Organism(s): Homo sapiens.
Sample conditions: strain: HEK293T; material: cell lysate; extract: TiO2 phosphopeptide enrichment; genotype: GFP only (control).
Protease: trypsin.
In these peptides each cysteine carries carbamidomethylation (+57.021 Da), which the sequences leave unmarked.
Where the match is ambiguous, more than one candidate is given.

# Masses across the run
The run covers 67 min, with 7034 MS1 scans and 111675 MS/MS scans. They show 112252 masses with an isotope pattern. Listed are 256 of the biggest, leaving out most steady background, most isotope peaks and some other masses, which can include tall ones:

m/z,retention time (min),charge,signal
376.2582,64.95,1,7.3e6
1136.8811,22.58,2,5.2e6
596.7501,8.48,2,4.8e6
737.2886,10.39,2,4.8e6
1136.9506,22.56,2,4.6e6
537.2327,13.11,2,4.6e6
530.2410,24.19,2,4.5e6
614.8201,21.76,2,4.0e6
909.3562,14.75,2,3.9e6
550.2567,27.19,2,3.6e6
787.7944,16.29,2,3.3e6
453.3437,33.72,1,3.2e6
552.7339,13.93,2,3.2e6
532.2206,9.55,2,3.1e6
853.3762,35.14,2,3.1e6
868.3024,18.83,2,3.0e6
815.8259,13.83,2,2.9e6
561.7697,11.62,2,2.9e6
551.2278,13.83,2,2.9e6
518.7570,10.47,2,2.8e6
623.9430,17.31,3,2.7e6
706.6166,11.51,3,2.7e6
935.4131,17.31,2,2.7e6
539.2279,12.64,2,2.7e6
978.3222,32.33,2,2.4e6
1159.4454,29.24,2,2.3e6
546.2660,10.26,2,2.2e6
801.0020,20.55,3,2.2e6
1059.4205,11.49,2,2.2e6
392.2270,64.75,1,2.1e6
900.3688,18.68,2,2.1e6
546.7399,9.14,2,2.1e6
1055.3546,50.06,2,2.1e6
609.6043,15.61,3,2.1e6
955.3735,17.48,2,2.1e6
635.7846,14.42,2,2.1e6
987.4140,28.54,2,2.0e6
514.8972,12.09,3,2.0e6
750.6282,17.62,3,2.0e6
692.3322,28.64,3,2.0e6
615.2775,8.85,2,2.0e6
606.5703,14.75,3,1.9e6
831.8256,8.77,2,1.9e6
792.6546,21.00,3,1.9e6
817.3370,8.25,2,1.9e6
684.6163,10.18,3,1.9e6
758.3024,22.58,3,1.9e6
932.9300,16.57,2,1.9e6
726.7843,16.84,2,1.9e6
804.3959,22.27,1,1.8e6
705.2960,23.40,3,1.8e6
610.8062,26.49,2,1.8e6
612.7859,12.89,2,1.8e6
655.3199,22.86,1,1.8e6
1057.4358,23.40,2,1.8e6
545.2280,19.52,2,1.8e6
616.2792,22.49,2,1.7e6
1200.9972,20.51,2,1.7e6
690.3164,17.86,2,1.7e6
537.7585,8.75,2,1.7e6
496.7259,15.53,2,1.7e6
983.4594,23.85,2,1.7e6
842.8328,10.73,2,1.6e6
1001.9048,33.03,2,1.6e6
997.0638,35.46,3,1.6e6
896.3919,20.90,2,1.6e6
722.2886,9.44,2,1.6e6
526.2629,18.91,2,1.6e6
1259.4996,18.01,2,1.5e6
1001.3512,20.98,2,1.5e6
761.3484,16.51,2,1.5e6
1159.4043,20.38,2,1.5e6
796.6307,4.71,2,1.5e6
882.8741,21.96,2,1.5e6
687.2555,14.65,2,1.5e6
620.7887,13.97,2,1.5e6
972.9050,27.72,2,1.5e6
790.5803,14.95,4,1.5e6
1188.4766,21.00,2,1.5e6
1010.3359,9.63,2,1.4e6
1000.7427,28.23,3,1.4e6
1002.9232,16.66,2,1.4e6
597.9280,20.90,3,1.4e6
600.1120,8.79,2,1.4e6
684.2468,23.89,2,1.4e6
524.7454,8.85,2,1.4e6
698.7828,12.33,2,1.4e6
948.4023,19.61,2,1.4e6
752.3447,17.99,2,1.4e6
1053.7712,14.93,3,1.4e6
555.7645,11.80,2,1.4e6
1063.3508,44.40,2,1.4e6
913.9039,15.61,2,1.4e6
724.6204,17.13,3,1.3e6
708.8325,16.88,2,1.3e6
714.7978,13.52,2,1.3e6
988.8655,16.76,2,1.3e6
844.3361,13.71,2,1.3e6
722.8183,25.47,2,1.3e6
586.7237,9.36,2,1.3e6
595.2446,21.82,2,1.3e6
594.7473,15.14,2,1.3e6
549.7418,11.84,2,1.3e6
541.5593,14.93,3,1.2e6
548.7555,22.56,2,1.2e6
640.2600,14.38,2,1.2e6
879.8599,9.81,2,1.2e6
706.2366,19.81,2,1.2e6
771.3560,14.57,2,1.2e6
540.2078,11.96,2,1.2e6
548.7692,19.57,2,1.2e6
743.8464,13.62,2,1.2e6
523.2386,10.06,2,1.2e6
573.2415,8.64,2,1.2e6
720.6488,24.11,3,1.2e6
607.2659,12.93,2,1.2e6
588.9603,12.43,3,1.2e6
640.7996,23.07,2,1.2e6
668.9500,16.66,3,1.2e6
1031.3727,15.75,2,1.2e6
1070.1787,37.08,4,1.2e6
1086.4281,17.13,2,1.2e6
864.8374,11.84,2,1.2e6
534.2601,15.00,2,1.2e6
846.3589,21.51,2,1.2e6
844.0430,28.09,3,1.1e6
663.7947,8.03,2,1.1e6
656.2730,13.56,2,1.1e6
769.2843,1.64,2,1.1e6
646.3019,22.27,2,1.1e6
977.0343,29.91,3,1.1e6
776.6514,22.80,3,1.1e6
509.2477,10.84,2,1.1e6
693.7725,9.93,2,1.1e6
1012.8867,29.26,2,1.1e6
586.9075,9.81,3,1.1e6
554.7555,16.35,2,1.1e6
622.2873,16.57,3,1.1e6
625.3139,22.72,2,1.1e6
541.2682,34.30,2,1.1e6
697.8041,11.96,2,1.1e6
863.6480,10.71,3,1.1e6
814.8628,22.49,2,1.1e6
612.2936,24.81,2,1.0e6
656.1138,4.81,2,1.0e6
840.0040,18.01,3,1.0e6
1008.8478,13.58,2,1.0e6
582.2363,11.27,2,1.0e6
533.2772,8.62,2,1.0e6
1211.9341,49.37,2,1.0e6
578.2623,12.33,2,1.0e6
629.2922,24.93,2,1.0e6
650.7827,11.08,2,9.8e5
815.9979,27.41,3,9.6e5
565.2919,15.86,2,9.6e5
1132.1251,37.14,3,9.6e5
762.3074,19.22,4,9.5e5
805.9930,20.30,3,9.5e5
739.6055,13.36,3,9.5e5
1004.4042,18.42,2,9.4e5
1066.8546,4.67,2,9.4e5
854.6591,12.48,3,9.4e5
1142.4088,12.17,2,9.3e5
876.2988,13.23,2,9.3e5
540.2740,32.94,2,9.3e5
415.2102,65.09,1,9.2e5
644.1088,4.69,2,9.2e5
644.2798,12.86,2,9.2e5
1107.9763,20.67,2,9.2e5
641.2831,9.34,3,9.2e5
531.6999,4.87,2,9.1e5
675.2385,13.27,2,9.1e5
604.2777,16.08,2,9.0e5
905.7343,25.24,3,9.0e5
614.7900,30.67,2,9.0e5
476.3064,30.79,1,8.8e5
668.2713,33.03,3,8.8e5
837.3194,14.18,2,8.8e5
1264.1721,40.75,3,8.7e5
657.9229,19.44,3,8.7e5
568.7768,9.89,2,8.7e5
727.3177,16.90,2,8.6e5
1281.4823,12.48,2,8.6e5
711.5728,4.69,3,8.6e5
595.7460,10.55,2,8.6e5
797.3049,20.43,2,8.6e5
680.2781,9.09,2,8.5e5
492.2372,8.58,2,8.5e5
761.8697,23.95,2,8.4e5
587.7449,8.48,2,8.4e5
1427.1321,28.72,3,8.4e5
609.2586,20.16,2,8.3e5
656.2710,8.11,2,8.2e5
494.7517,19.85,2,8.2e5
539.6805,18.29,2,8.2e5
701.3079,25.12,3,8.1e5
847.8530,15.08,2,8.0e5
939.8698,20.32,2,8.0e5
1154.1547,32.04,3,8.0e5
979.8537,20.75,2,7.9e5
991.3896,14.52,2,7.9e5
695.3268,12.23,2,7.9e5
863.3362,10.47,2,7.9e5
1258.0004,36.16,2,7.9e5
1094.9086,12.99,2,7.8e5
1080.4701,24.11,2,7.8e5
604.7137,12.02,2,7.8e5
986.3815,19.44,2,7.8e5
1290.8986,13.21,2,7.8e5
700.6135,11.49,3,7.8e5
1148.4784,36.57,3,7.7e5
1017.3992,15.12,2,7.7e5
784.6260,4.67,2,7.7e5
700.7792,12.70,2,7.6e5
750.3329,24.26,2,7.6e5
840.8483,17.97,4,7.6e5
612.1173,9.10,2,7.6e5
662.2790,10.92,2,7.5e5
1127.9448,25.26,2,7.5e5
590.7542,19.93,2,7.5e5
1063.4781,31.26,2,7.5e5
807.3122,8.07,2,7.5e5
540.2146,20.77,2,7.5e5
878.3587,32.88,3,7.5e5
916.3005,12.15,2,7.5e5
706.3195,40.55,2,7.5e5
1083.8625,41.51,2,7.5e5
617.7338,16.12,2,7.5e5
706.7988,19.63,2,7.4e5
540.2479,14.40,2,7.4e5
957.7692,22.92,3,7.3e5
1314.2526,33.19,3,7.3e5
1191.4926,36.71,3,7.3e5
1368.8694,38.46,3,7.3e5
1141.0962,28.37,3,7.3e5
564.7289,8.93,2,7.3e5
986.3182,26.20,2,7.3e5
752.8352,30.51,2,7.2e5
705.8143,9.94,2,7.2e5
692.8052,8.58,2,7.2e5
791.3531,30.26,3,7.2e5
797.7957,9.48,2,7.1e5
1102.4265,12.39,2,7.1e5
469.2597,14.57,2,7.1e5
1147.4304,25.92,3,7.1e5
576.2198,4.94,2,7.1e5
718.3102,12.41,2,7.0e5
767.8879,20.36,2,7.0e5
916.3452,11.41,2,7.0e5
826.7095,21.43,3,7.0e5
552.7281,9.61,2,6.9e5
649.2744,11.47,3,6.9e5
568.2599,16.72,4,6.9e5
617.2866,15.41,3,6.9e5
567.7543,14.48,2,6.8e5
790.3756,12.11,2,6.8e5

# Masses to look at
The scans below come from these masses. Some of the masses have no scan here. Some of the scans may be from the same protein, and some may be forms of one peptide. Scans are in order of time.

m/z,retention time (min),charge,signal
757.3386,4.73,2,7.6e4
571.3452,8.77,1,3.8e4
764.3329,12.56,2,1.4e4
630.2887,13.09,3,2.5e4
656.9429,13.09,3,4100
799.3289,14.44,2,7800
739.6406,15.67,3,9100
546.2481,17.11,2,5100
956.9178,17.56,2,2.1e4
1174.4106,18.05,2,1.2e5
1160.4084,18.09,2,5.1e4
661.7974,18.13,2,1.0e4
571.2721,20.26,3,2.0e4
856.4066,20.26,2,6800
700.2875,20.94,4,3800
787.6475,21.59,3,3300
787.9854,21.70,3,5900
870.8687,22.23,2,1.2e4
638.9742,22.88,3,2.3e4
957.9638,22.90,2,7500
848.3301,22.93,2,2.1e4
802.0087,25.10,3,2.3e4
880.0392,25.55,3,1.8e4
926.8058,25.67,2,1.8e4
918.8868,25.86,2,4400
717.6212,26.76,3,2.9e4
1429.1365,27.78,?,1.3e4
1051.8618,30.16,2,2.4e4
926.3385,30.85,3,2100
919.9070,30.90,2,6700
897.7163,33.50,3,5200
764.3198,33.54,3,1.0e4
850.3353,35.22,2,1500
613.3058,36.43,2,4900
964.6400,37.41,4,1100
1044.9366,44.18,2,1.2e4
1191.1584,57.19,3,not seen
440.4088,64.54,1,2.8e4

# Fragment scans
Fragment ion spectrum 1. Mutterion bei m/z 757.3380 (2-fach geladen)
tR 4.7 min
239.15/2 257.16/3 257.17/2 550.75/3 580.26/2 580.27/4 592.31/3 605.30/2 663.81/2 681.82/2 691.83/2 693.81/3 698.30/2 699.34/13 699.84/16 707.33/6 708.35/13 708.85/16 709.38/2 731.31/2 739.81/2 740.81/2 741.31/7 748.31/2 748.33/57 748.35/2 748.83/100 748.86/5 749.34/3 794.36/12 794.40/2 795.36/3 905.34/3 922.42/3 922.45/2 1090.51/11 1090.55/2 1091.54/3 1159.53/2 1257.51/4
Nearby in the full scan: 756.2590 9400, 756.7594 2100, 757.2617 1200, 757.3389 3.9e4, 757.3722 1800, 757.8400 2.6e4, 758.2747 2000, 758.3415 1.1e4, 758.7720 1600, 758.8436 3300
Assigned peaks: 592.31 y(5), 707.33 y(6) +D, 794.36 y(7) +S, 922.42 y(8) +Q, 1090.51 y(10) +PA, 1257.51 y(11) +S(+79.97), 257.16 b(2) +QK, 1159.53 y(11)-98, 580.27 y(11)-98(2+), 239.15 b(2)-18, 905.34 b(8)-17, 708.35 p-98(2+), 748.33 p-18(2+), 748.83 p-17(2+), 708.85 p-98(2+) M+1
Peptide call: QKS(+79.97)PAQSDSTTQR, 99%
Protein: AF4/FMR2 family member 4 (AFF4, Q9UHB7)

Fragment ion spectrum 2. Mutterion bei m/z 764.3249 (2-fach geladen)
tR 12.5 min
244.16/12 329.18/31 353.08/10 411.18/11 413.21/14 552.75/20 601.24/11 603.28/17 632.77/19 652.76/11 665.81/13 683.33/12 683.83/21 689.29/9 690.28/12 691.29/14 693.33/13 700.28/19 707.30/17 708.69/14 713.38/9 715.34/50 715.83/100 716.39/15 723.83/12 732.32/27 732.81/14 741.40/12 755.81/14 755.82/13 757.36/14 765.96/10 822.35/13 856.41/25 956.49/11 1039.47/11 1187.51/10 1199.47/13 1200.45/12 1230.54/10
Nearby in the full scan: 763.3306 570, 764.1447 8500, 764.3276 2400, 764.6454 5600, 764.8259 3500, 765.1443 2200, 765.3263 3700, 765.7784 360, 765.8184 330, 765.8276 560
Assigned peaks: 244.16 y(2) +PK, 1199.47 y(10), 700.28 y(12)(2+) +AE, 329.18 b(3) +KAE, 856.41 b(8), 689.29 y(6)-98, 1230.54 y(11)-98, 715.34 p-98(2+), 732.32 p-64(2+), 755.81 p-17(2+), 413.21 int PSEV
Peptide call: KAEPSEVDM(+15.99)NS(+79.97)PK, 70% / KAEPS(+79.97)EVDM(+15.99)NSPK, 30%
Too few site-determining ions to place the modification firmly.
Protein: Nucleolar RNA helicase 2 (DDX21, Q9NR30)

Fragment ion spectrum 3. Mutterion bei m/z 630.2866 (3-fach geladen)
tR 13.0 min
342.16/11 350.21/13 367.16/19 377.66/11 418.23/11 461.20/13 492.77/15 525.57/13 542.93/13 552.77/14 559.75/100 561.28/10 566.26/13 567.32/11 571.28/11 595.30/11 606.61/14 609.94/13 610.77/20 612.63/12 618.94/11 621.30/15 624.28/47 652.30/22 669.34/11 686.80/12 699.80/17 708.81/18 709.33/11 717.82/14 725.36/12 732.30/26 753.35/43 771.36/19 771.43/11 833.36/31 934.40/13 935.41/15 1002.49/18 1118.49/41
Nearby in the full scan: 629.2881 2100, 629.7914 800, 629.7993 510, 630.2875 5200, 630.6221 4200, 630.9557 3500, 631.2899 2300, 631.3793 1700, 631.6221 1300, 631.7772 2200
Assigned peaks: 732.30 y(6), 833.36 y(7) +T, 934.40 y(8) +T, 1118.49 y(10) +PS, 559.75 y(10)(2+), 717.82 y(13)(2+) +QST, 771.36 b(8), 561.28 y(11)-98(2+), 708.81 y(13)-18(2+), 367.16 b(4)-17, 566.26 b(6)-17, 652.30 b(7)-18, 753.35 b(8)-18, 624.28 p-18(3+), 621.30 int PSTTPH
Peptide call: QPASAQSTPSTTPHSS(+79.97)PK, 45% / QPASAQSTPSTT(+79.97)PHSSPK, 25% / QPASAQSTPSTTPHS(+79.97)SPK, 15%
Too few site-determining ions to place the modification firmly.
Protein: Putative monooxygenase p33MONOX (KIAA1191, Q96A73)

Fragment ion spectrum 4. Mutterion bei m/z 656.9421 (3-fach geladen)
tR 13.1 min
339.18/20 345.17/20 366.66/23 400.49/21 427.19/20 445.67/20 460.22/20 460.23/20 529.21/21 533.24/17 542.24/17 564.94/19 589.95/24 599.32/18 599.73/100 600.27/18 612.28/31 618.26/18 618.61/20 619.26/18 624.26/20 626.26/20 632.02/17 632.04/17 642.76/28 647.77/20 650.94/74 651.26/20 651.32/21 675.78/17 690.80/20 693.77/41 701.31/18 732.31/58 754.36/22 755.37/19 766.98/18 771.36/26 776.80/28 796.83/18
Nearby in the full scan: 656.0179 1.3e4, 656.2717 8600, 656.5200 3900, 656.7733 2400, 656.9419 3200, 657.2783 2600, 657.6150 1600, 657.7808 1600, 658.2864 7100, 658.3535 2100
Assigned peaks: 732.31 y(6), 366.66 y(6)(2+), 599.73 y(10)(2+), 693.77 y(12)(2+) +ST, 771.36 b(8), 650.94 p-18(3+), 651.26 p-17(3+)
Peptide call: QPASAQSTPS(+79.97)TTPHSS(+79.97)PK, 20% / QPASAQSTPSTT(+79.97)PHSS(+79.97)PK, 10% / QPASAQSTPS(+79.97)TTPHS(+79.97)SPK, 5% / QPASAQSTPST(+79.97)TPHSS(+79.97)PK, 5% / something else, 60%
Too few site-determining ions to place the modification firmly.
Protein: Putative monooxygenase p33MONOX (KIAA1191, Q96A73), if the peptide is right

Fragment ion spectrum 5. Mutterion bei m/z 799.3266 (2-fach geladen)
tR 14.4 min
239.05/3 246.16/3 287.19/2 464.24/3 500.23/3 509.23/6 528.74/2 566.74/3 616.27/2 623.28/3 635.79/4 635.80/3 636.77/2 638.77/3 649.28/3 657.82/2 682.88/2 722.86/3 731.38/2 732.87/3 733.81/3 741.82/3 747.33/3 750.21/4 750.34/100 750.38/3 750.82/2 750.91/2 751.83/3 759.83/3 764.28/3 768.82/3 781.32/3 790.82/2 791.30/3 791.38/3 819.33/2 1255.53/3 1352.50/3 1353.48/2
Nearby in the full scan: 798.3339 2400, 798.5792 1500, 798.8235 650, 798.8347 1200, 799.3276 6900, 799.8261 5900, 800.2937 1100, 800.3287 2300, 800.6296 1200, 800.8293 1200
Assigned peaks: 1353.48 y(14), 649.28 b(7), 1255.53 y(14)-98
Peptide call: SRSGSSSS(+79.97)GSSSSNSR as its M+1 isotope, 10% / SRSGSSSSGS(+79.97)SSSNSR as its M+1 isotope, 10% / SRSGSSSSGSS(+79.97)SSNSR as its M+1 isotope, 5% / SRSGSSSSGSSS(+79.97)SNSR as its M+1 isotope, 5% / something else, 70%
Too few site-determining ions to place the modification firmly.
Protein: Arginine/serine-rich protein PNISR (PNISR, Q8TF01), if the peptide is right

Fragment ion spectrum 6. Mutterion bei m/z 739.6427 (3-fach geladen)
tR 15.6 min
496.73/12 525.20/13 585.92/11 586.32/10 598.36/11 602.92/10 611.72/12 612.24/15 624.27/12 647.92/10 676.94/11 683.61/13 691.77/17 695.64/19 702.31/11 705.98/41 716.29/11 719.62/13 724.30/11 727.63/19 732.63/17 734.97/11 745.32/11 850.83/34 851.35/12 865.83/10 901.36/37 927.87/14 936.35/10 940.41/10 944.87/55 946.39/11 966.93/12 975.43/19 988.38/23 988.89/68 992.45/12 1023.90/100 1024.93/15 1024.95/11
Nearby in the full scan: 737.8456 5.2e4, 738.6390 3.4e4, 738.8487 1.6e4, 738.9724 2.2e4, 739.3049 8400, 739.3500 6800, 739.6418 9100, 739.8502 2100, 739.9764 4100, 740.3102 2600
Assigned peaks: 850.83 y(14)(2+), 901.36 y(15)(2+) +T, 944.87 y(16)(2+) +S, 988.38 y(17)(2+) +S, 1023.90 y(18)(2+) +A, 936.35 y(16)-17(2+)
Peptide call: AVASSTTSNEDESPGQTY(+79.97)HR, 50% / AVASSTTSNEDES(+79.97)PGQTYHR, 30% / AVASSTTSNEDESPGQT(+79.97)YHR, 5%
Too few site-determining ions to place the modification firmly.
Protein: Transcriptional activator GLI3 (GLI3, P10071)

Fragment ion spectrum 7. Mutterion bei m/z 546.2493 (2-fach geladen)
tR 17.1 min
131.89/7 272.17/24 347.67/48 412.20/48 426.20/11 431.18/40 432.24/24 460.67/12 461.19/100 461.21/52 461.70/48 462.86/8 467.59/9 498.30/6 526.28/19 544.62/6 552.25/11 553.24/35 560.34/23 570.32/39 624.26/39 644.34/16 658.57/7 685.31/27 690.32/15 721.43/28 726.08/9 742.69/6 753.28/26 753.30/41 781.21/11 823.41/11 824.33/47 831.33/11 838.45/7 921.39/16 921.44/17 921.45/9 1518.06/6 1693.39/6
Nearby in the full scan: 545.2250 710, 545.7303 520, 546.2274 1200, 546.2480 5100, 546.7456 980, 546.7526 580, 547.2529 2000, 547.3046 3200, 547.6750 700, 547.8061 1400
Assigned peaks: 272.17 y(2) +PR, 624.26 y(5) +QGS(+79.97), 753.30 y(6) +E, 824.33 y(7) +A, 921.39 y(8) +P, 461.19 y(8)(2+), 526.28 y(5)-98, 823.41 y(8)-98, 412.20 y(8)-98(2+)
Peptide call: GLPAEQGS(+79.97)PR, 99%
Protein: Spectrin beta chain, non-erythrocytic 1 (SPTBN1, Q01082)

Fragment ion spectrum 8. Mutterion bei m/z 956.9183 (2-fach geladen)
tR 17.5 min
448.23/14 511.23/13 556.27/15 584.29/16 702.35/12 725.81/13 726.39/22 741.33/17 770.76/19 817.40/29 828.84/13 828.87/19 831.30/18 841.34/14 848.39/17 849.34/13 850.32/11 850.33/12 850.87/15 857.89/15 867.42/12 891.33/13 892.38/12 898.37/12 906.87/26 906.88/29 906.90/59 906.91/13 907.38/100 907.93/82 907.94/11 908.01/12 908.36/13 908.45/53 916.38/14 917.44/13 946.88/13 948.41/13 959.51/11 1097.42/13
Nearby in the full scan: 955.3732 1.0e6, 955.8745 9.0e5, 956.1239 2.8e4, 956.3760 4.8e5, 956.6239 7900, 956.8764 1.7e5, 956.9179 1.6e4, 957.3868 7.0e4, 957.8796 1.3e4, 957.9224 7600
Assigned peaks: 817.40 y(8), 702.35 y(7)-18, 907.93 p-98(2+), 948.41 p-17(2+)
Peptide call: RSELS(+79.97)QDAEPAGSQETK, 35% / RS(+79.97)ELSQDAEPAGSQETK, 20% / something else, 45%
Too few site-determining ions to place the modification firmly.
Protein: U3 small nucleolar RNA-associated protein 14 homolog A (UTP14A, Q9BVJ6), if the peptide is right

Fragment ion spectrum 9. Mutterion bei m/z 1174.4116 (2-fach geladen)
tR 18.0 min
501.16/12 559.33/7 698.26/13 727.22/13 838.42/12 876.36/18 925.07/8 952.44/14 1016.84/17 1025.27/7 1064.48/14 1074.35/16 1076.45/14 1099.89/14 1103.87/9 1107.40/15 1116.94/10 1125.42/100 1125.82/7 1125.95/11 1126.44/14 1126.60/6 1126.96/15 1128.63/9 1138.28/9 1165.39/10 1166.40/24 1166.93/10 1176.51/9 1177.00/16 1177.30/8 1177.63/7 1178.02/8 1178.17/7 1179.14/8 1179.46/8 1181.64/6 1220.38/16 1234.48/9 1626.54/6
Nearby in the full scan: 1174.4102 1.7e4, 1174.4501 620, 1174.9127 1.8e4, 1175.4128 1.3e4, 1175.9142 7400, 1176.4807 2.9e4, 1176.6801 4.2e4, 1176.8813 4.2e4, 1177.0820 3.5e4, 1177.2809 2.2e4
Assigned peaks: 559.33 y(4), 952.44 y(7) +DDY, 1016.84 y(15)(2+), 1074.35 y(16)(2+) +D, 727.22 b(6), 1138.28 b(9) +S(+79.97)ED, 1064.48 y(8)-17, 1125.42 p-98(2+), 1165.39 p-18(2+)
Peptide call: SLDS(+79.97)DES(+79.97)EDEEDDYQQKR, 80% / S(+79.97)LDSDES(+79.97)EDEEDDYQQKR, 5% / S(+79.97)LDS(+79.97)DESEDEEDDYQQKR, 5%
Too few site-determining ions to place the modification firmly.
Protein: 28 kDa heat- and acid-stable phosphoprotein (PDAP1, Q13442)

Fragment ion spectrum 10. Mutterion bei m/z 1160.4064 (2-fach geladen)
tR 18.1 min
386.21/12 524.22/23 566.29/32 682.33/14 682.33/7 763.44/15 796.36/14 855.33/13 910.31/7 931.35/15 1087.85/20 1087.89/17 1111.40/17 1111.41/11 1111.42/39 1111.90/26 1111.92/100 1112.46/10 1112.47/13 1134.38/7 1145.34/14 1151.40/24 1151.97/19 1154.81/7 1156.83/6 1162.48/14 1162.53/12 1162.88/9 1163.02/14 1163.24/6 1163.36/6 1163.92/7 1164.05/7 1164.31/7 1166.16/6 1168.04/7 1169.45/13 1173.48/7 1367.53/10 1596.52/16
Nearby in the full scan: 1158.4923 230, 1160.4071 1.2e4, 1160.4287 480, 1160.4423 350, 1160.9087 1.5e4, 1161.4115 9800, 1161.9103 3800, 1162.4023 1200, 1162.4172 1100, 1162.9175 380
Assigned peaks: 566.29 y(4), 796.36 y(6) +DD, 1169.45 y(9) +DEE, 524.22 b(4), 386.21 y(3)-17, 1367.53 y(11)-98, 1087.85 y(17)-17(2+), 910.31 b(15)-98(2+), 1111.41 p-98(2+), 1151.40 p-18(2+)
Peptide call: KS(+79.97)LDSDES(+79.97)EDEEDDYQQK, 45% / KS(+79.97)LDS(+79.97)DESEDEEDDYQQK, 25% / KSLDS(+79.97)DES(+79.97)EDEEDDYQQK, 20%
Too few site-determining ions to place the modification firmly.
Protein: 28 kDa heat- and acid-stable phosphoprotein (PDAP1, Q13442)

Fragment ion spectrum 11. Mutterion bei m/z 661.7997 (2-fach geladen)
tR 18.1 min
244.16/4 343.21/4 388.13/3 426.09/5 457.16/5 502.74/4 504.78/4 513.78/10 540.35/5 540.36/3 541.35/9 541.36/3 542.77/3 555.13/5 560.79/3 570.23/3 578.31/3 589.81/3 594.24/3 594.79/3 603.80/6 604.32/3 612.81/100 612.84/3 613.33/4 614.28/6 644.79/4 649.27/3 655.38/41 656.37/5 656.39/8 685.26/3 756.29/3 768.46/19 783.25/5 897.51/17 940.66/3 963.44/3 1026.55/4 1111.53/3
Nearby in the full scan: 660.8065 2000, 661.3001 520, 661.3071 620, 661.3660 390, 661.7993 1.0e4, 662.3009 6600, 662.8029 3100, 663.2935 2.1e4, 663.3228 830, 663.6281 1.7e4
Assigned peaks: 540.35 y(5), 655.38 y(6) +D, 768.46 y(7) +I, 897.51 y(8) +E, 1026.55 y(9) +E, 513.78 y(9)(2+), 426.09 b(3) +S(+79.97)EE, 555.13 b(4) +E, 783.25 b(6) +ID, 504.78 y(9)-18(2+), 457.16 b(4)-98, 570.23 b(5)-98, 685.26 b(6)-98, 756.29 b(7)-98, 612.81 p-98(2+)
Peptide call: S(+79.97)EEEIDAPKPK, 99%
Protein: Nucleolar RNA helicase 2 (DDX21, Q9NR30)

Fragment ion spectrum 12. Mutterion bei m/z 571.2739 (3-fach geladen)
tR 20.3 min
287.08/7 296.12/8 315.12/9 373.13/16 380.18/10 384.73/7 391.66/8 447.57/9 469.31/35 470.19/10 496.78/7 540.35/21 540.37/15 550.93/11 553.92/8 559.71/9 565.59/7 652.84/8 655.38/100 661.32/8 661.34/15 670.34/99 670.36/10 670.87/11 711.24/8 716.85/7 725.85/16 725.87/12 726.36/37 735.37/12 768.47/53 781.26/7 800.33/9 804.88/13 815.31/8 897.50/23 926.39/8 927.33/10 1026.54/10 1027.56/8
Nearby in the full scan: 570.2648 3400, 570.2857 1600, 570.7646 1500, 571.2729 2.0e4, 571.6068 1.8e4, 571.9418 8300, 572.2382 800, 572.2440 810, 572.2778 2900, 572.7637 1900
Relative to scan 11, this peptide measures about 389.22 Da heavier. The peaks in common include scan 11's y(5), y(6), y(7), y(8) and y(9). Moved by the same mass: scan 11's b(3) to 815.31 (b(7) here).
Assigned peaks: 469.31 y(4), 540.35 y(5) +A, 655.38 y(6) +D, 768.47 y(7) +I, 384.73 y(7)(2+), 897.50 y(8) +E, 1026.54 y(9) +E, 670.34 y(12)(2+) +PSE, 373.13 b(3) +NEE, 470.19 b(4) +P, 815.31 b(7) +SEE, 661.34 y(12)-18(2+), 725.85 y(13)-18(2+), 726.36 y(13)-17(2+), 927.33 b(8)-17, 565.59 p-17(3+)
Peptide call: NEEPSEEEIDAPKPK, 99%
Protein: Nucleolar RNA helicase 2 (DDX21, Q9NR30)

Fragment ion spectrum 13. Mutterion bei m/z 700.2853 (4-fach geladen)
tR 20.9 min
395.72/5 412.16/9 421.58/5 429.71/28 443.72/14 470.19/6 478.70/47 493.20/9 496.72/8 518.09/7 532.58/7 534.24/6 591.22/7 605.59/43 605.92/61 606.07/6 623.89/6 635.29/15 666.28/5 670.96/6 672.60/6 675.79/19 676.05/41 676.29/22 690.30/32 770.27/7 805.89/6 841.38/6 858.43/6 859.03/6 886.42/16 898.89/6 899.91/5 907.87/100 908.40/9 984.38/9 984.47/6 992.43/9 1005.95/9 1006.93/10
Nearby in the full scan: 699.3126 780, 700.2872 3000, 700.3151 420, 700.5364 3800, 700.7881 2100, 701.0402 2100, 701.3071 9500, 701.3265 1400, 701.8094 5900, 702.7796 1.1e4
Assigned peaks: 534.24 y(4), 635.29 y(5) +T, 992.43 y(8) +PEM, 496.72 y(8)(2+), 666.28 y(11)(2+) +HSD, 907.87 y(15)(2+), 605.59 y(15)(3+), 1005.95 y(17)(2+) +PV, 670.96 y(17)(3+), 984.38 b(8), 690.30 b(6)-98, 770.27 b(6)-18, 886.42 b(8)-98, 443.72 b(8)-98(2+), 675.79 p-98(4+), 605.92 y(15)(3+) M+1, 676.05 p-98(4+) M+1, 676.29 p-98(4+) M+2
Peptide call: VTRS(+79.97)PS(+79.97)PVPQEEHSDPEMTEEEK, 65% / VT(+79.97)RS(+79.97)PSPVPQEEHSDPEMTEEEK, 15% / VT(+79.97)RSPS(+79.97)PVPQEEHSDPEMTEEEK, 10%
Too few site-determining ions to place the modification firmly.
Protein: Arginine/serine-rich protein PNISR (PNISR, Q8TF01)

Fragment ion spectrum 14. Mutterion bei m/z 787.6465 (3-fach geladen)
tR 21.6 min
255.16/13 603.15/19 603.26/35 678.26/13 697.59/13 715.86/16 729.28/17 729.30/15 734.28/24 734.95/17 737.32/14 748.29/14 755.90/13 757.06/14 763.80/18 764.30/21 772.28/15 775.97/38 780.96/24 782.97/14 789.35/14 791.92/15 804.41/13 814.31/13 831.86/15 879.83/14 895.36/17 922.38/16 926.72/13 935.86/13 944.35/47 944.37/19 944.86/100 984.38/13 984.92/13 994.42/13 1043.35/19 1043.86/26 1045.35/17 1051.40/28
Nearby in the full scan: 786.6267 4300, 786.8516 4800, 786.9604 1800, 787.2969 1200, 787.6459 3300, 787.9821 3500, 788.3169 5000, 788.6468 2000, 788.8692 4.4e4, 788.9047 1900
Assigned peaks: 763.80 y(13)(2+), 814.31 y(14)(2+) +T, 879.83 y(15)(2+) +M, 944.35 y(16)(2+) +E, 1051.40 y(18)(2+) +DV, 734.95 y(19)(3+) +T, 603.26 b(6), 922.38 b(9) +MTS, 984.38 b(18)-17(2+), 764.30 y(13)(2+) M+1, 944.86 y(16)(2+) M+1
Peptide call: ASTDVEMTSSAY(+79.97)RDTSDSDSR, 25% / ASTDVEMTSSAYRDTS(+79.97)DSDSR, 20% / ASTDVEMTSSAYRDTSDS(+79.97)DSR, 20% / ASTDVEMTSSAYRDT(+79.97)SDSDSR, 5% / something else, 30%
Too few site-determining ions to place the modification firmly.
Protein: Histone-lysine N-methyltransferase NSD3 (NSD3, Q9BZ95), if the peptide is right

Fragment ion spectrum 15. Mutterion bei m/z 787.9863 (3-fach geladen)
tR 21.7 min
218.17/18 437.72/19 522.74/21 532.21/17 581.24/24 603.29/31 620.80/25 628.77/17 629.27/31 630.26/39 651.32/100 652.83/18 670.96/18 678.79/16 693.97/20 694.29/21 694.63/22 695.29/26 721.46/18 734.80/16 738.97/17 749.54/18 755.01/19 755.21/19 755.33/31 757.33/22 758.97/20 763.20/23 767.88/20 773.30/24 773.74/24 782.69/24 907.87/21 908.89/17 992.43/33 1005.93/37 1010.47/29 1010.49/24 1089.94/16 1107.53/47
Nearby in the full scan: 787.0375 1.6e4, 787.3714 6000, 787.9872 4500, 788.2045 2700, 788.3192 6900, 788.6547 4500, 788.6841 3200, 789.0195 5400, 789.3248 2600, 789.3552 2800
Assigned peaks: 992.43 y(8), 907.87 y(15)(2+), 1005.93 y(17)(2+) +PV, 670.96 y(17)(3+), 755.33 p-98(3+)
Peptide call: S(+79.97)PSPVPQEEHSDPEMTEEEK, 45% / SPS(+79.97)PVPQEEHSDPEMTEEEK, 15% / something else, 40%
Too few site-determining ions to place the modification firmly.
Protein: Arginine/serine-rich protein PNISR (PNISR, Q8TF01), if the peptide is right

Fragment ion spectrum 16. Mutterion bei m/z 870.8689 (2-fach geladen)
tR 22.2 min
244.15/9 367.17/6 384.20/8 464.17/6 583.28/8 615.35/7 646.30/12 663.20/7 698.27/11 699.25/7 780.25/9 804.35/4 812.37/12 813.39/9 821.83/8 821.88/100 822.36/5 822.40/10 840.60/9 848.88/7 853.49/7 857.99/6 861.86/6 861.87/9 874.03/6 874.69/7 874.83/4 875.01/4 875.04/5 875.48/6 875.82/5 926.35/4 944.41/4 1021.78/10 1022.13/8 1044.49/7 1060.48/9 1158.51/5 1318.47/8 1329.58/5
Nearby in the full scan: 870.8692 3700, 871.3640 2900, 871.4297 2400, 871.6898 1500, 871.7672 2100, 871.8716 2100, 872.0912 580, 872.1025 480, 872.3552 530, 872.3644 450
Assigned peaks: 583.28 y(5), 944.41 y(8) +EMT, 1158.51 y(10) +DV, 926.35 b(8), 1329.58 y(12)-17, 384.20 b(4)-98, 464.17 b(4)-18, 1060.48 b(10)-98, 821.88 p-98(2+), 861.87 p-18(2+)
Peptide call: S(+79.97)RASTDVEMTSSAYR, 45% / SRAS(+79.97)TDVEMTSSAYR, 35% / SRAST(+79.97)DVEMTSSAYR, 10%
Too few site-determining ions to place the modification firmly.
Protein: Histone-lysine N-methyltransferase NSD3 (NSD3, Q9BZ95)

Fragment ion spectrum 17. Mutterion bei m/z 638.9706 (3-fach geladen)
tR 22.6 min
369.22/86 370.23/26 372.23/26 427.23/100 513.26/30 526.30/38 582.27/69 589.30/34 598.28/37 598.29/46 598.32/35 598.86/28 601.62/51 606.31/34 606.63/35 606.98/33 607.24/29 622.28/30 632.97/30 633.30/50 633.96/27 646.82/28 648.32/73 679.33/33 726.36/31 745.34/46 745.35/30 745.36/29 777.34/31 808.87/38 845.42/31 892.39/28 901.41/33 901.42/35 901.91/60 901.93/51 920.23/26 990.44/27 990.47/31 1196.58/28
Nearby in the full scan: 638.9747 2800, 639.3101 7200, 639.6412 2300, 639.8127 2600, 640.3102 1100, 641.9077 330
Assigned peaks: 369.22 y(3) +PPR, 892.39 y(8), 808.87 y(14)(2+), 582.27 y(15)(3+) +Q, 901.41 y(16)(2+) +G, 427.23 b(4), 526.30 b(5) +V, 598.29 b(11)(2+), 606.31 p-98(3+), 632.97 p-18(3+), 633.30 p-17(3+), 901.91 y(16)(2+) M+1
Peptide call: IGQQVDREPGDVAT(+79.97)PPR, 90%
Protein: Origin recognition complex subunit 6 (ORC6, Q9Y5N6)

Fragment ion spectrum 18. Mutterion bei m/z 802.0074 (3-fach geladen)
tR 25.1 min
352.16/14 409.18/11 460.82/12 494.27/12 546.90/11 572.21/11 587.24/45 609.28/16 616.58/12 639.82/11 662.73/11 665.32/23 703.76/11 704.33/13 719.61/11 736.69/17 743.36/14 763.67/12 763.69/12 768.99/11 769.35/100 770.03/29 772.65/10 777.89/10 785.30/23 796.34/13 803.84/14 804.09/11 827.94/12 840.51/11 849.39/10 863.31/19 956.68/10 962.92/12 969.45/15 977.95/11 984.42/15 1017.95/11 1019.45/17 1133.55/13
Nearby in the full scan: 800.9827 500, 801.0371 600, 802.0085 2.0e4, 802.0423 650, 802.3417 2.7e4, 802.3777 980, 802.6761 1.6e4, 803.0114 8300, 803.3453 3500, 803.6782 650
Assigned peaks: 609.28 y(5), 863.31 y(7) +SS(+79.97), 587.24 y(10)(2+) +PGR, 785.30 y(13)(2+) +TQS(+79.97), 962.92 y(16)(2+) +EII, 768.99 y(20)(3+), 352.16 b(3) +VDH, 409.18 b(4) +G, 977.95 y(18)-98(2+), 704.33 b(7)-18, 1133.55 b(11)-98, 849.39 b(16)-98(2+), 1017.95 b(19)-98(2+), 769.35 p-98(3+), 796.34 p-17(3+)
Peptide call: VDHGAEIITQS(+79.97)PGRSS(+79.97)VAS(+79.97)PR, 45% / VDHGAEIITQS(+79.97)PGRS(+79.97)SVAS(+79.97)PR, 30% / something else, 25%
Too few site-determining ions to place the modification firmly.
Protein: Microtubule-associated protein 2 (MAP2, P11137), if the peptide is right

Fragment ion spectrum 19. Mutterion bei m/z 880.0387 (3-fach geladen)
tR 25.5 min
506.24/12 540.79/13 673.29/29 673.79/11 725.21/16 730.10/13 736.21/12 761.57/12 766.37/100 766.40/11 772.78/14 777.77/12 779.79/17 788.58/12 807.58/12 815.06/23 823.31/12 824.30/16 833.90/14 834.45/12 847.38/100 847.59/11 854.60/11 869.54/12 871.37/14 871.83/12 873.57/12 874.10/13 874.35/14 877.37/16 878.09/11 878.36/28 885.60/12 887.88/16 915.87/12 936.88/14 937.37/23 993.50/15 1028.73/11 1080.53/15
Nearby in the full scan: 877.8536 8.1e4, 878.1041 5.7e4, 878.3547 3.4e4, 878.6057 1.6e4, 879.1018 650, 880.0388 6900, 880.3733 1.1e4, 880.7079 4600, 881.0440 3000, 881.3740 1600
Assigned peaks: 766.37 y(7), 993.50 y(9) +NI, 1080.53 y(10) +S, 779.79 b(13)(2+), 823.31 b(14)(2+) +S, 936.88 b(16)(2+) +NI, 673.29 b(12)-98(2+), 887.88 b(16)-98(2+), 847.38 p-98(3+)
Peptide call: VNPHKVS(+79.97)PAS(+79.97)S(+79.97)VDSNIPSSQGYK, 50% / something else, 50%
Protein: AF4/FMR2 family member 4 (AFF4, Q9UHB7), if the peptide is right

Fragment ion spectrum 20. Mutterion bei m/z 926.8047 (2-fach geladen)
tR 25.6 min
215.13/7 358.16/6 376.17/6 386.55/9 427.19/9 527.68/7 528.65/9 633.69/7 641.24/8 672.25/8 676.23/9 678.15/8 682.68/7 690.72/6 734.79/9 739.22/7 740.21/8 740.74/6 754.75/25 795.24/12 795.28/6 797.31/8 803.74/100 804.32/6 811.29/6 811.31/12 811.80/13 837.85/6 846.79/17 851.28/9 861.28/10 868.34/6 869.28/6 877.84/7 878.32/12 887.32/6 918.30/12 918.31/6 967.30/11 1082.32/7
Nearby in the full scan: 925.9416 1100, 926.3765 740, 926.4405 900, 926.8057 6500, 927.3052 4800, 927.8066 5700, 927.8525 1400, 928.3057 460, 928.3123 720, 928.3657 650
Assigned peaks: 376.17 y(3) +EID, 967.30 b(8), 1082.32 b(9) +D, 682.68 b(11)(2+) +S(+79.97)D, 739.22 b(12)(2+) +L, 803.74 b(13)(2+) +E, 358.16 y(3)-18, 633.69 b(11)-98(2+), 754.75 b(13)-98(2+), 811.29 b(14)-98(2+), 851.28 b(14)-18(2+), 918.30 p-17(2+)
Peptide call: NS(+79.97)ATCHSEDS(+79.97)DLEID, 50% / NSAT(+79.97)CHSEDS(+79.97)DLEID, 20% / NSATCHS(+79.97)EDS(+79.97)DLEID, 15%
Too few site-determining ions to place the modification firmly.
Protein: Phosducin-like protein (PDCL, Q13371)

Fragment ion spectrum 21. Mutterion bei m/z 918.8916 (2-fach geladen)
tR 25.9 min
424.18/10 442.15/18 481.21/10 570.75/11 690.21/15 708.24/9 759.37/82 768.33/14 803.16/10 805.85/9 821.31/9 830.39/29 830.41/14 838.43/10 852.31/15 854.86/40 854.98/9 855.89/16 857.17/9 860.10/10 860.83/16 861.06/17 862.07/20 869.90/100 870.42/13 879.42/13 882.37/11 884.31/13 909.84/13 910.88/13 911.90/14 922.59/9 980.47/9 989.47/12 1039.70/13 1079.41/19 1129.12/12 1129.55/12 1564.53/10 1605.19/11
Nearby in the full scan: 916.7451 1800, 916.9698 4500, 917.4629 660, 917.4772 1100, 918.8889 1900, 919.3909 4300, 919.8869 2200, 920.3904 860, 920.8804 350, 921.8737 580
Assigned peaks: 759.37 y(7), 1129.55 y(11), 854.86 y(16)(2+), 481.21 b(6)-98, 869.90 p-98(2+)
Peptide call: GAPES(+79.97)GEEGLAPDSEVGR, 90%
Protein: Transcriptional repressor RHIT (ZNF205, O95201)

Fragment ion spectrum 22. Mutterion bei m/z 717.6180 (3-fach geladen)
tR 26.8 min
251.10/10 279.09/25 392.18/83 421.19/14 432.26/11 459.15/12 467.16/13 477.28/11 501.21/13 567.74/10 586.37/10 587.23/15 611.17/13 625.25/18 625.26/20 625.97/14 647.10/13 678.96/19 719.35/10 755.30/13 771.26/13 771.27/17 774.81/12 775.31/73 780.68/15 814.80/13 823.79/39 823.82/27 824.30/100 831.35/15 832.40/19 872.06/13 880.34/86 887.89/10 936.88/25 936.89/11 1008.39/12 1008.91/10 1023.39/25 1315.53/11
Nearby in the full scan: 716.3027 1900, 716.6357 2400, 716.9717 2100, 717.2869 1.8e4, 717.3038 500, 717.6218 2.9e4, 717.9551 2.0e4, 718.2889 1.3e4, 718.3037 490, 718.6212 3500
Assigned peaks: 432.26 y(3) +ERK, 567.74 y(10)(2+), 823.79 y(14)(2+), 880.34 y(15)(2+) +L, 936.88 y(16)(2+) +L, 279.09 b(2) +DY, 392.18 b(3) +L, 501.21 y(9)-18(2+), 771.27 y(13)-18(2+), 774.81 y(14)-98(2+), 814.80 y(14)-18(2+), 831.35 y(15)-98(2+), 887.89 y(16)-98(2+), 251.10 a(2)
Peptide call: DYLLSES(+79.97)EDEGDNDGERK, 65% / DYLLS(+79.97)ESEDEGDNDGERK, 20%
Too few site-determining ions to place the modification firmly.
Protein: U3 small nucleolar RNA-associated protein 14 homolog A (UTP14A, Q9BVJ6)

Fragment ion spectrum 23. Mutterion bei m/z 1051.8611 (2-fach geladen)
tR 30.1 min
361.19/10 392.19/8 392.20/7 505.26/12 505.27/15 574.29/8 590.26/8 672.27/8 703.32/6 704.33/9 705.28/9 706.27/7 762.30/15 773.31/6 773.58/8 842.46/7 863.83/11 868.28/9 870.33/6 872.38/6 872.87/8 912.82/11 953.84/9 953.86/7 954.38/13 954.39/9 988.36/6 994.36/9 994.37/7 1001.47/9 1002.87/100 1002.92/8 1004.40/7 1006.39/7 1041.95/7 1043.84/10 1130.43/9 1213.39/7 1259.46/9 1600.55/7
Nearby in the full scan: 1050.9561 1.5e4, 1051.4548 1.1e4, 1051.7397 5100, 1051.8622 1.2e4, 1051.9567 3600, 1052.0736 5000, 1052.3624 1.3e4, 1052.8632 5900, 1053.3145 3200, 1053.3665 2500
Assigned peaks: 361.19 y(3) +GER, 590.26 y(5) +ND, 705.28 y(6) +D, 762.30 y(7) +G, 1006.39 y(9) +DE, 912.82 y(15)(2+), 994.36 y(16)(2+) +Y, 392.19 b(3) +DYL, 505.27 b(4) +L, 672.27 b(5) +S(+79.97), 988.36 y(9)-18, 863.83 y(15)-98(2+), 574.29 b(5)-98, 703.32 b(6)-98, 870.33 b(7)-98, 1002.87 p-98(2+)
Peptide call: DYLLS(+79.97)ES(+79.97)EDEGDNDGER, 99%
Protein: U3 small nucleolar RNA-associated protein 14 homolog A (UTP14A, Q9BVJ6)

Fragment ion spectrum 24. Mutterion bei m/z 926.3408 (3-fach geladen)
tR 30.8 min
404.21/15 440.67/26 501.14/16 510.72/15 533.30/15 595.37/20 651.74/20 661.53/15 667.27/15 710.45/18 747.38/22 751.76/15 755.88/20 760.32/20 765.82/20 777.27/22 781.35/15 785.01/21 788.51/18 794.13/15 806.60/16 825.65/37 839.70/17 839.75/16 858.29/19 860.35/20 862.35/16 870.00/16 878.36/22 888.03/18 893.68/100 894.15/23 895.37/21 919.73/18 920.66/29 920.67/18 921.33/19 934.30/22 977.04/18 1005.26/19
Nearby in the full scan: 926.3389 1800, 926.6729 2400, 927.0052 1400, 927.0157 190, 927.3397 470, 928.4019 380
Assigned peaks: 404.21 y(3) +QEK, 510.72 y(8)(2+), 651.74 y(10)(2+) +S(+79.97)D, 501.14 b(4), 858.29 b(7) +EEV, 667.27 y(11)-98(2+), 760.32 b(7)-98, 893.68 p-98(3+), 920.66 p-17(3+)
Peptide call: FGES(+79.97)EEVEMEVES(+79.97)DEEDDKQEK, 90%
Protein: Splicing factor 3A subunit 1 (SF3A1, Q15459)

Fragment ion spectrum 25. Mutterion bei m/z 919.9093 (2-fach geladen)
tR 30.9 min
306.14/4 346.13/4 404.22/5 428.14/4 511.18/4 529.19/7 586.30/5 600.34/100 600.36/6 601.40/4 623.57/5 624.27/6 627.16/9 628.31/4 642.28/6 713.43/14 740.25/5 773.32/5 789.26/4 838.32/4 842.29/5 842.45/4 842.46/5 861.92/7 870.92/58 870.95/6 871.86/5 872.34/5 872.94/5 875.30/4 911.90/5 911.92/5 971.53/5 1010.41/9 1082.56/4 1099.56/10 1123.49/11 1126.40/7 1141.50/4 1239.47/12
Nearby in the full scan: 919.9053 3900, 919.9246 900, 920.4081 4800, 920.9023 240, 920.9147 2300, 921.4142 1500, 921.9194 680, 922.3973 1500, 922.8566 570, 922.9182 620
Assigned peaks: 404.22 y(3) +EQK, 600.34 y(5) +PV, 713.43 y(6) +I, 842.46 y(7) +E, 1099.56 y(9) +EQ, 627.16 b(5), 740.25 b(6) +I, 1126.40 b(9) +EQE, 1239.47 b(10) +I, 529.19 b(5)-98, 642.28 b(6)-98, 1141.50 b(10)-98, 870.92 p-98(2+)
Peptide call: ESNS(+79.97)EIEQEIPVEQK, 60% / ES(+79.97)NSEIEQEIPVEQK, 30% / something else, 10%
Too few site-determining ions to place the modification firmly.
Protein: Nucleolar RNA helicase 2 (DDX21, Q9NR30)

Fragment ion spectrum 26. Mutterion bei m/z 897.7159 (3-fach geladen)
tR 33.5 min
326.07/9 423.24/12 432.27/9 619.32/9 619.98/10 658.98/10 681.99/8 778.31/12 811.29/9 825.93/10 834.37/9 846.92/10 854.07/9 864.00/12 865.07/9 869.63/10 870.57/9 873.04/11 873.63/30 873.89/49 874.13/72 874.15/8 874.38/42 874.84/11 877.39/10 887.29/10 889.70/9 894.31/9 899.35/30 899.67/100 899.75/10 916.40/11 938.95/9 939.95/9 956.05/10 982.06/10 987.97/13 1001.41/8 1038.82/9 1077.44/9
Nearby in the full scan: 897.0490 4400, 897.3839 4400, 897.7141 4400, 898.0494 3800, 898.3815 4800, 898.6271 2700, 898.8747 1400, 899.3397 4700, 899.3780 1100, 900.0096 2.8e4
Assigned peaks: nothing assigned
Peptide call: no reliable match

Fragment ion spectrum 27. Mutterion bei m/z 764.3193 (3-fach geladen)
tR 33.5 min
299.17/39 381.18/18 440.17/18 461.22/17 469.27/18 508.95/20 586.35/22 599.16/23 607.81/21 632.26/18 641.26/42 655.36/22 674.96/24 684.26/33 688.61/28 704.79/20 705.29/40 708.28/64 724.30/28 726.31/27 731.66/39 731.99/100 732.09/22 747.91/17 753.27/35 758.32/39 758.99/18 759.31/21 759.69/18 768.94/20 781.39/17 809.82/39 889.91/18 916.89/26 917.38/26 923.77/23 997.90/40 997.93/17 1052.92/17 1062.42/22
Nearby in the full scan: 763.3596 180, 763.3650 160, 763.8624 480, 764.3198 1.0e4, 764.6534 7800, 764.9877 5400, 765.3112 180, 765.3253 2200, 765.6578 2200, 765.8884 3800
Assigned peaks: 724.30 y(6), 641.26 y(10)(2+), 753.27 y(12)(2+) +GS(+79.97), 809.82 y(13)(2+) +L, 916.89 y(15)(2+) +TL, 688.61 y(17)(3+) +AC, 299.17 b(4), 632.26 y(10)-18(2+), 731.66 p-98(3+), 758.32 p-18(3+), 731.99 p-98(3+) M+1
Peptide call: GLGACTLLGS(+79.97)PRHS(+79.97)PSTS(+79.97)PR, 40% / GLGACTLLGS(+79.97)PRHS(+79.97)PS(+79.97)TSPR, 15% / GLGACTLLGS(+79.97)PRHS(+79.97)PST(+79.97)SPR, 5% / something else, 40%
Too few site-determining ions to place the modification firmly.
Protein: Nuclear factor of activated T-cells, cytoplasmic 1 (NFATC1, O95644), if the peptide is right

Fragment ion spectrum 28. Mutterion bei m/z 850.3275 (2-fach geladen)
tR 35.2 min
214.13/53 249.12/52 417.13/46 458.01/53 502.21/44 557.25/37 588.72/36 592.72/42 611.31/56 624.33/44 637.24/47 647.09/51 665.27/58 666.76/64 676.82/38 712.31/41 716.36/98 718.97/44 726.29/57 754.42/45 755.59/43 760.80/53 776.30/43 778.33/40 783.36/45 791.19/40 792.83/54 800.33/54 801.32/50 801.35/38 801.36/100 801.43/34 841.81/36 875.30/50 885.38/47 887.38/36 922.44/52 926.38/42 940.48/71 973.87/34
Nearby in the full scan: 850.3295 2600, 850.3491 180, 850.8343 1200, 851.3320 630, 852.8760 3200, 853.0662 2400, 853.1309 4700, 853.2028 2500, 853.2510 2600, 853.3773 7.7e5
Assigned peaks: 726.29 y(11)(2+), 801.35 p-98(2+), 841.81 p-17(2+)
Peptide call: TFSSEEEEANY(+79.97)WK, 45% / TFSS(+79.97)EEEEANYWK, 5% / something else, 50%
Too few site-determining ions to place the modification firmly.
Protein: Nuclear distribution protein nudE homolog 1 (NDE1, Q9NXR1), if the peptide is right

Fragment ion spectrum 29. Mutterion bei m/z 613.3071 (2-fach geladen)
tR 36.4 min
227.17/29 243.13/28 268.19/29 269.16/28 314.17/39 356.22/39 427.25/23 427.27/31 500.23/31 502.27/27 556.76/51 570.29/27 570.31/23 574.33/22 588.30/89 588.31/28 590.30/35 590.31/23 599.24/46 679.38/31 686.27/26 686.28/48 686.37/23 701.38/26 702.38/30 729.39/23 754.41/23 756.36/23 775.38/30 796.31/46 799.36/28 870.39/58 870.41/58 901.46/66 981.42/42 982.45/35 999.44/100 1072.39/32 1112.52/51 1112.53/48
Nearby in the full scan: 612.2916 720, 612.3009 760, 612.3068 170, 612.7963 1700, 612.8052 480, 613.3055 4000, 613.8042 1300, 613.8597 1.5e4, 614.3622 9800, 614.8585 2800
Assigned peaks: 599.24 y(5), 686.28 y(6) +S, 799.36 y(7) +I, 870.39 y(8) +A, 999.44 y(9) +E, 500.23 y(9)(2+), 1112.53 y(10) +L, 556.76 y(10)(2+), 227.17 b(2) +LL, 356.22 b(3) +E, 427.25 b(4) +A, 588.30 y(6)-98, 701.38 y(7)-98, 901.46 y(9)-98, 981.42 y(9)-18, 243.13 int LE, 314.17 int LEA
Peptide call: LLEAISS(+79.97)LDGK, 90% / LLEAIS(+79.97)SLDGK, 5%
Too few site-determining ions to place the modification firmly.
Protein: U3 small nucleolar RNA-associated protein 14 homolog A (UTP14A, Q9BVJ6)

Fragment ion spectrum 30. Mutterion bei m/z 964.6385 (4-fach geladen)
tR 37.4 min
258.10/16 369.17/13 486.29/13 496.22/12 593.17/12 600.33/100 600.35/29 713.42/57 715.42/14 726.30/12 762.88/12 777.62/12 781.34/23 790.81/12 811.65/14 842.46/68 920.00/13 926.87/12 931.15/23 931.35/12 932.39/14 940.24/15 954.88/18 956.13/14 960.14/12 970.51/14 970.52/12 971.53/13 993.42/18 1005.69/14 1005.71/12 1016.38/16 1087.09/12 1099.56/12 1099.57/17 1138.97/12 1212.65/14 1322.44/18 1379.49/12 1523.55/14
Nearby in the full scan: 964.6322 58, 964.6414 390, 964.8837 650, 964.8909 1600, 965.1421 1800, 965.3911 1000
Assigned peaks: 600.33 y(5), 713.42 y(6) +I, 842.46 y(7) +E, 970.52 y(8) +Q, 1099.56 y(9) +E, 1212.65 y(10) +I, 1138.97 y(19)(2+), 1322.44 b(23)(2+), 762.88 y(13)-98(2+), 960.14 p-18(4+), 971.53 y(8) M+1
Peptide call: N(+0.98)GFPHPEPDCNPSEAASEES(+79.97)NS(+79.97)EIEQEIPVEQK, 25% / NGFPHPEPDCNPSEAAS(+79.97)EESNS(+79.97)EIEQEIPVEQK as its M+1 isotope, 15% / NGFPHPEPDCN(+0.98)PSEAASEES(+79.97)NS(+79.97)EIEQEIPVEQK, 15% / NGFPHPEPDCNPSEAAS(+79.97)EES(+79.97)NSEIEQEIPVEQK as its M+1 isotope, 10% / something else, 35%
Protein: Nucleolar RNA helicase 2 (DDX21, Q9NR30), if the peptide is right

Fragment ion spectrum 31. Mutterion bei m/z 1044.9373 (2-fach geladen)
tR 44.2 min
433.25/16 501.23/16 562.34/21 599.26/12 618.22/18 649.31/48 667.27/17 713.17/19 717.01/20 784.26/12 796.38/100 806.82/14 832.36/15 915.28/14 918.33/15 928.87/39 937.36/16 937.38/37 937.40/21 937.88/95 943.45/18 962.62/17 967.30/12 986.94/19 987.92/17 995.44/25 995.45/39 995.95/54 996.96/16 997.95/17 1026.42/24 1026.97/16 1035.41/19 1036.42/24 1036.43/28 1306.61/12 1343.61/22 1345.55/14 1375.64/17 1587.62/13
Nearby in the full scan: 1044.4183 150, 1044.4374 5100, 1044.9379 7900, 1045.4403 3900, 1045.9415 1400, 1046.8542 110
Assigned peaks: nothing assigned
Peptide call: no reliable match

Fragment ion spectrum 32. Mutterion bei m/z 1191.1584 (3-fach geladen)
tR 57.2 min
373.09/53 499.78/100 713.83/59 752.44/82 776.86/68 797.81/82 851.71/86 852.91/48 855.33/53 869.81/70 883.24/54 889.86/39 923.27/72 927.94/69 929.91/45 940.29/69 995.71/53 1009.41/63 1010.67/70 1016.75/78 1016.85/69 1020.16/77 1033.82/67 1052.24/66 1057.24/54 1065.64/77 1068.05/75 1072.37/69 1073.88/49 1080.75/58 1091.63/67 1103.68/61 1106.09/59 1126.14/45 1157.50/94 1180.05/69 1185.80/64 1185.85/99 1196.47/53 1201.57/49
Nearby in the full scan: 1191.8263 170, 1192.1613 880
Assigned peaks: nothing assigned
Peptide call: unidentified

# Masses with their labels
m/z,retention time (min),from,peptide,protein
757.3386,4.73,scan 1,QKS(+79.97)PAQSDSTTQR,AFF4
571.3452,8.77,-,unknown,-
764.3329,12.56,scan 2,KAEPSEVDM(+15.99)NS(+79.97)PK (site uncertain),DDX21
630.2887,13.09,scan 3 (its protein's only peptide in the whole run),QPASAQSTPSTTPHSS(+79.97)PK (site uncertain),KIAA1191 (rests on one peptide)
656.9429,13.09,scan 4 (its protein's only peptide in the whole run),QPASAQSTPS(+79.97)TTPHSS(+79.97)PK (only a guess),"KIAA1191, if the peptide is right (rests on one peptide)"
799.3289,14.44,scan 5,SRSGSSSS(+79.97)GSSSSNSR as its M+1 isotope (only a guess),"PNISR, if the peptide is right"
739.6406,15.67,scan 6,AVASSTTSNEDESPGQTY(+79.97)HR (site uncertain),GLI3
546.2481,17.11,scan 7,GLPAEQGS(+79.97)PR,SPTBN1
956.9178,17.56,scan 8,RSELS(+79.97)QDAEPAGSQETK (only a guess),"UTP14A, if the peptide is right"
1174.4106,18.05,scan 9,SLDS(+79.97)DES(+79.97)EDEEDDYQQKR (site uncertain),PDAP1
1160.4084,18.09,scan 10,KS(+79.97)LDSDES(+79.97)EDEEDDYQQK (site uncertain),PDAP1
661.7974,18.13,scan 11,S(+79.97)EEEIDAPKPK,DDX21
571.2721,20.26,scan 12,NEEPSEEEIDAPKPK,DDX21
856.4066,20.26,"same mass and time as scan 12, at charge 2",NEEPSEEEIDAPKPK,DDX21
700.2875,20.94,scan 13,VTRS(+79.97)PS(+79.97)PVPQEEHSDPEMTEEEK (site uncertain),PNISR
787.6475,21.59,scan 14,ASTDVEMTSSAY(+79.97)RDTSDSDSR (only a guess),"NSD3, if the peptide is right"
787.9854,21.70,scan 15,S(+79.97)PSPVPQEEHSDPEMTEEEK (only a guess),"PNISR, if the peptide is right"
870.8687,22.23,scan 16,S(+79.97)RASTDVEMTSSAYR (site uncertain),NSD3
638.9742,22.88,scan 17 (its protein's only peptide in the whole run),IGQQVDREPGDVAT(+79.97)PPR,ORC6 (rests on one peptide)
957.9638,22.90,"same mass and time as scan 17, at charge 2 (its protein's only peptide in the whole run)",IGQQVDREPGDVAT(+79.97)PPR,ORC6 (rests on one peptide)
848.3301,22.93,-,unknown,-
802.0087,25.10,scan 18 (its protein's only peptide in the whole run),VDHGAEIITQS(+79.97)PGRSS(+79.97)VAS(+79.97)PR (only a guess),"MAP2, if the peptide is right (rests on one peptide)"
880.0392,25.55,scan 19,VNPHKVS(+79.97)PAS(+79.97)S(+79.97)VDSNIPSSQGYK (uncertain),"AFF4, if the peptide is right"
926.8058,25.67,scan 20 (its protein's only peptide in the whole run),NS(+79.97)ATCHSEDS(+79.97)DLEID (site uncertain),PDCL (rests on one peptide)
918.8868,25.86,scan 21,GAPES(+79.97)GEEGLAPDSEVGR,ZNF205
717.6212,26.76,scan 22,DYLLSES(+79.97)EDEGDNDGERK (site uncertain),UTP14A
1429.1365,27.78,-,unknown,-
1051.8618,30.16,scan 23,DYLLS(+79.97)ES(+79.97)EDEGDNDGER,UTP14A
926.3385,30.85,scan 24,FGES(+79.97)EEVEMEVES(+79.97)DEEDDKQEK,SF3A1
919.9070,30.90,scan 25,ESNS(+79.97)EIEQEIPVEQK (site uncertain),DDX21
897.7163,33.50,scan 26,unknown,-
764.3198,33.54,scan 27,GLGACTLLGS(+79.97)PRHS(+79.97)PSTS(+79.97)PR (only a guess),"NFATC1, if the peptide is right"
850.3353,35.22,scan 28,TFSSEEEEANY(+79.97)WK (only a guess),"NDE1, if the peptide is right"
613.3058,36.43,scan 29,LLEAISS(+79.97)LDGK (site uncertain),UTP14A
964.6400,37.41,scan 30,N(+0.98)GFPHPEPDCNPSEAASEES(+79.97)NS(+79.97)EIEQEIPVEQK (only a guess),"DDX21, if the peptide is right"
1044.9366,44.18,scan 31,unknown,-
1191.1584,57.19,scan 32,unknown,-
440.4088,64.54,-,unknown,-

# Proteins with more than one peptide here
- Scans 2, 11, 12 and 25: 4 peptides of Nucleolar RNA helicase 2 (DDX21, Q9NR30). These scans cover residues 61-73, 117-131 and 170-184 of its 783 residues. Scan 30 may belong here too.
- Scans 9 and 10: 2 peptides of 28 kDa heat- and acid-stable phosphoprotein (PDAP1, Q13442). These scans cover residues 56-74 of its 181 residues.
- Scans 22, 23 and 29: 3 peptides of U3 small nucleolar RNA-associated protein 14 homolog A (UTP14A, Q9BVJ6). These scans cover residues 25-42 and 46-56 of its 771 residues. Scan 8 may belong here too.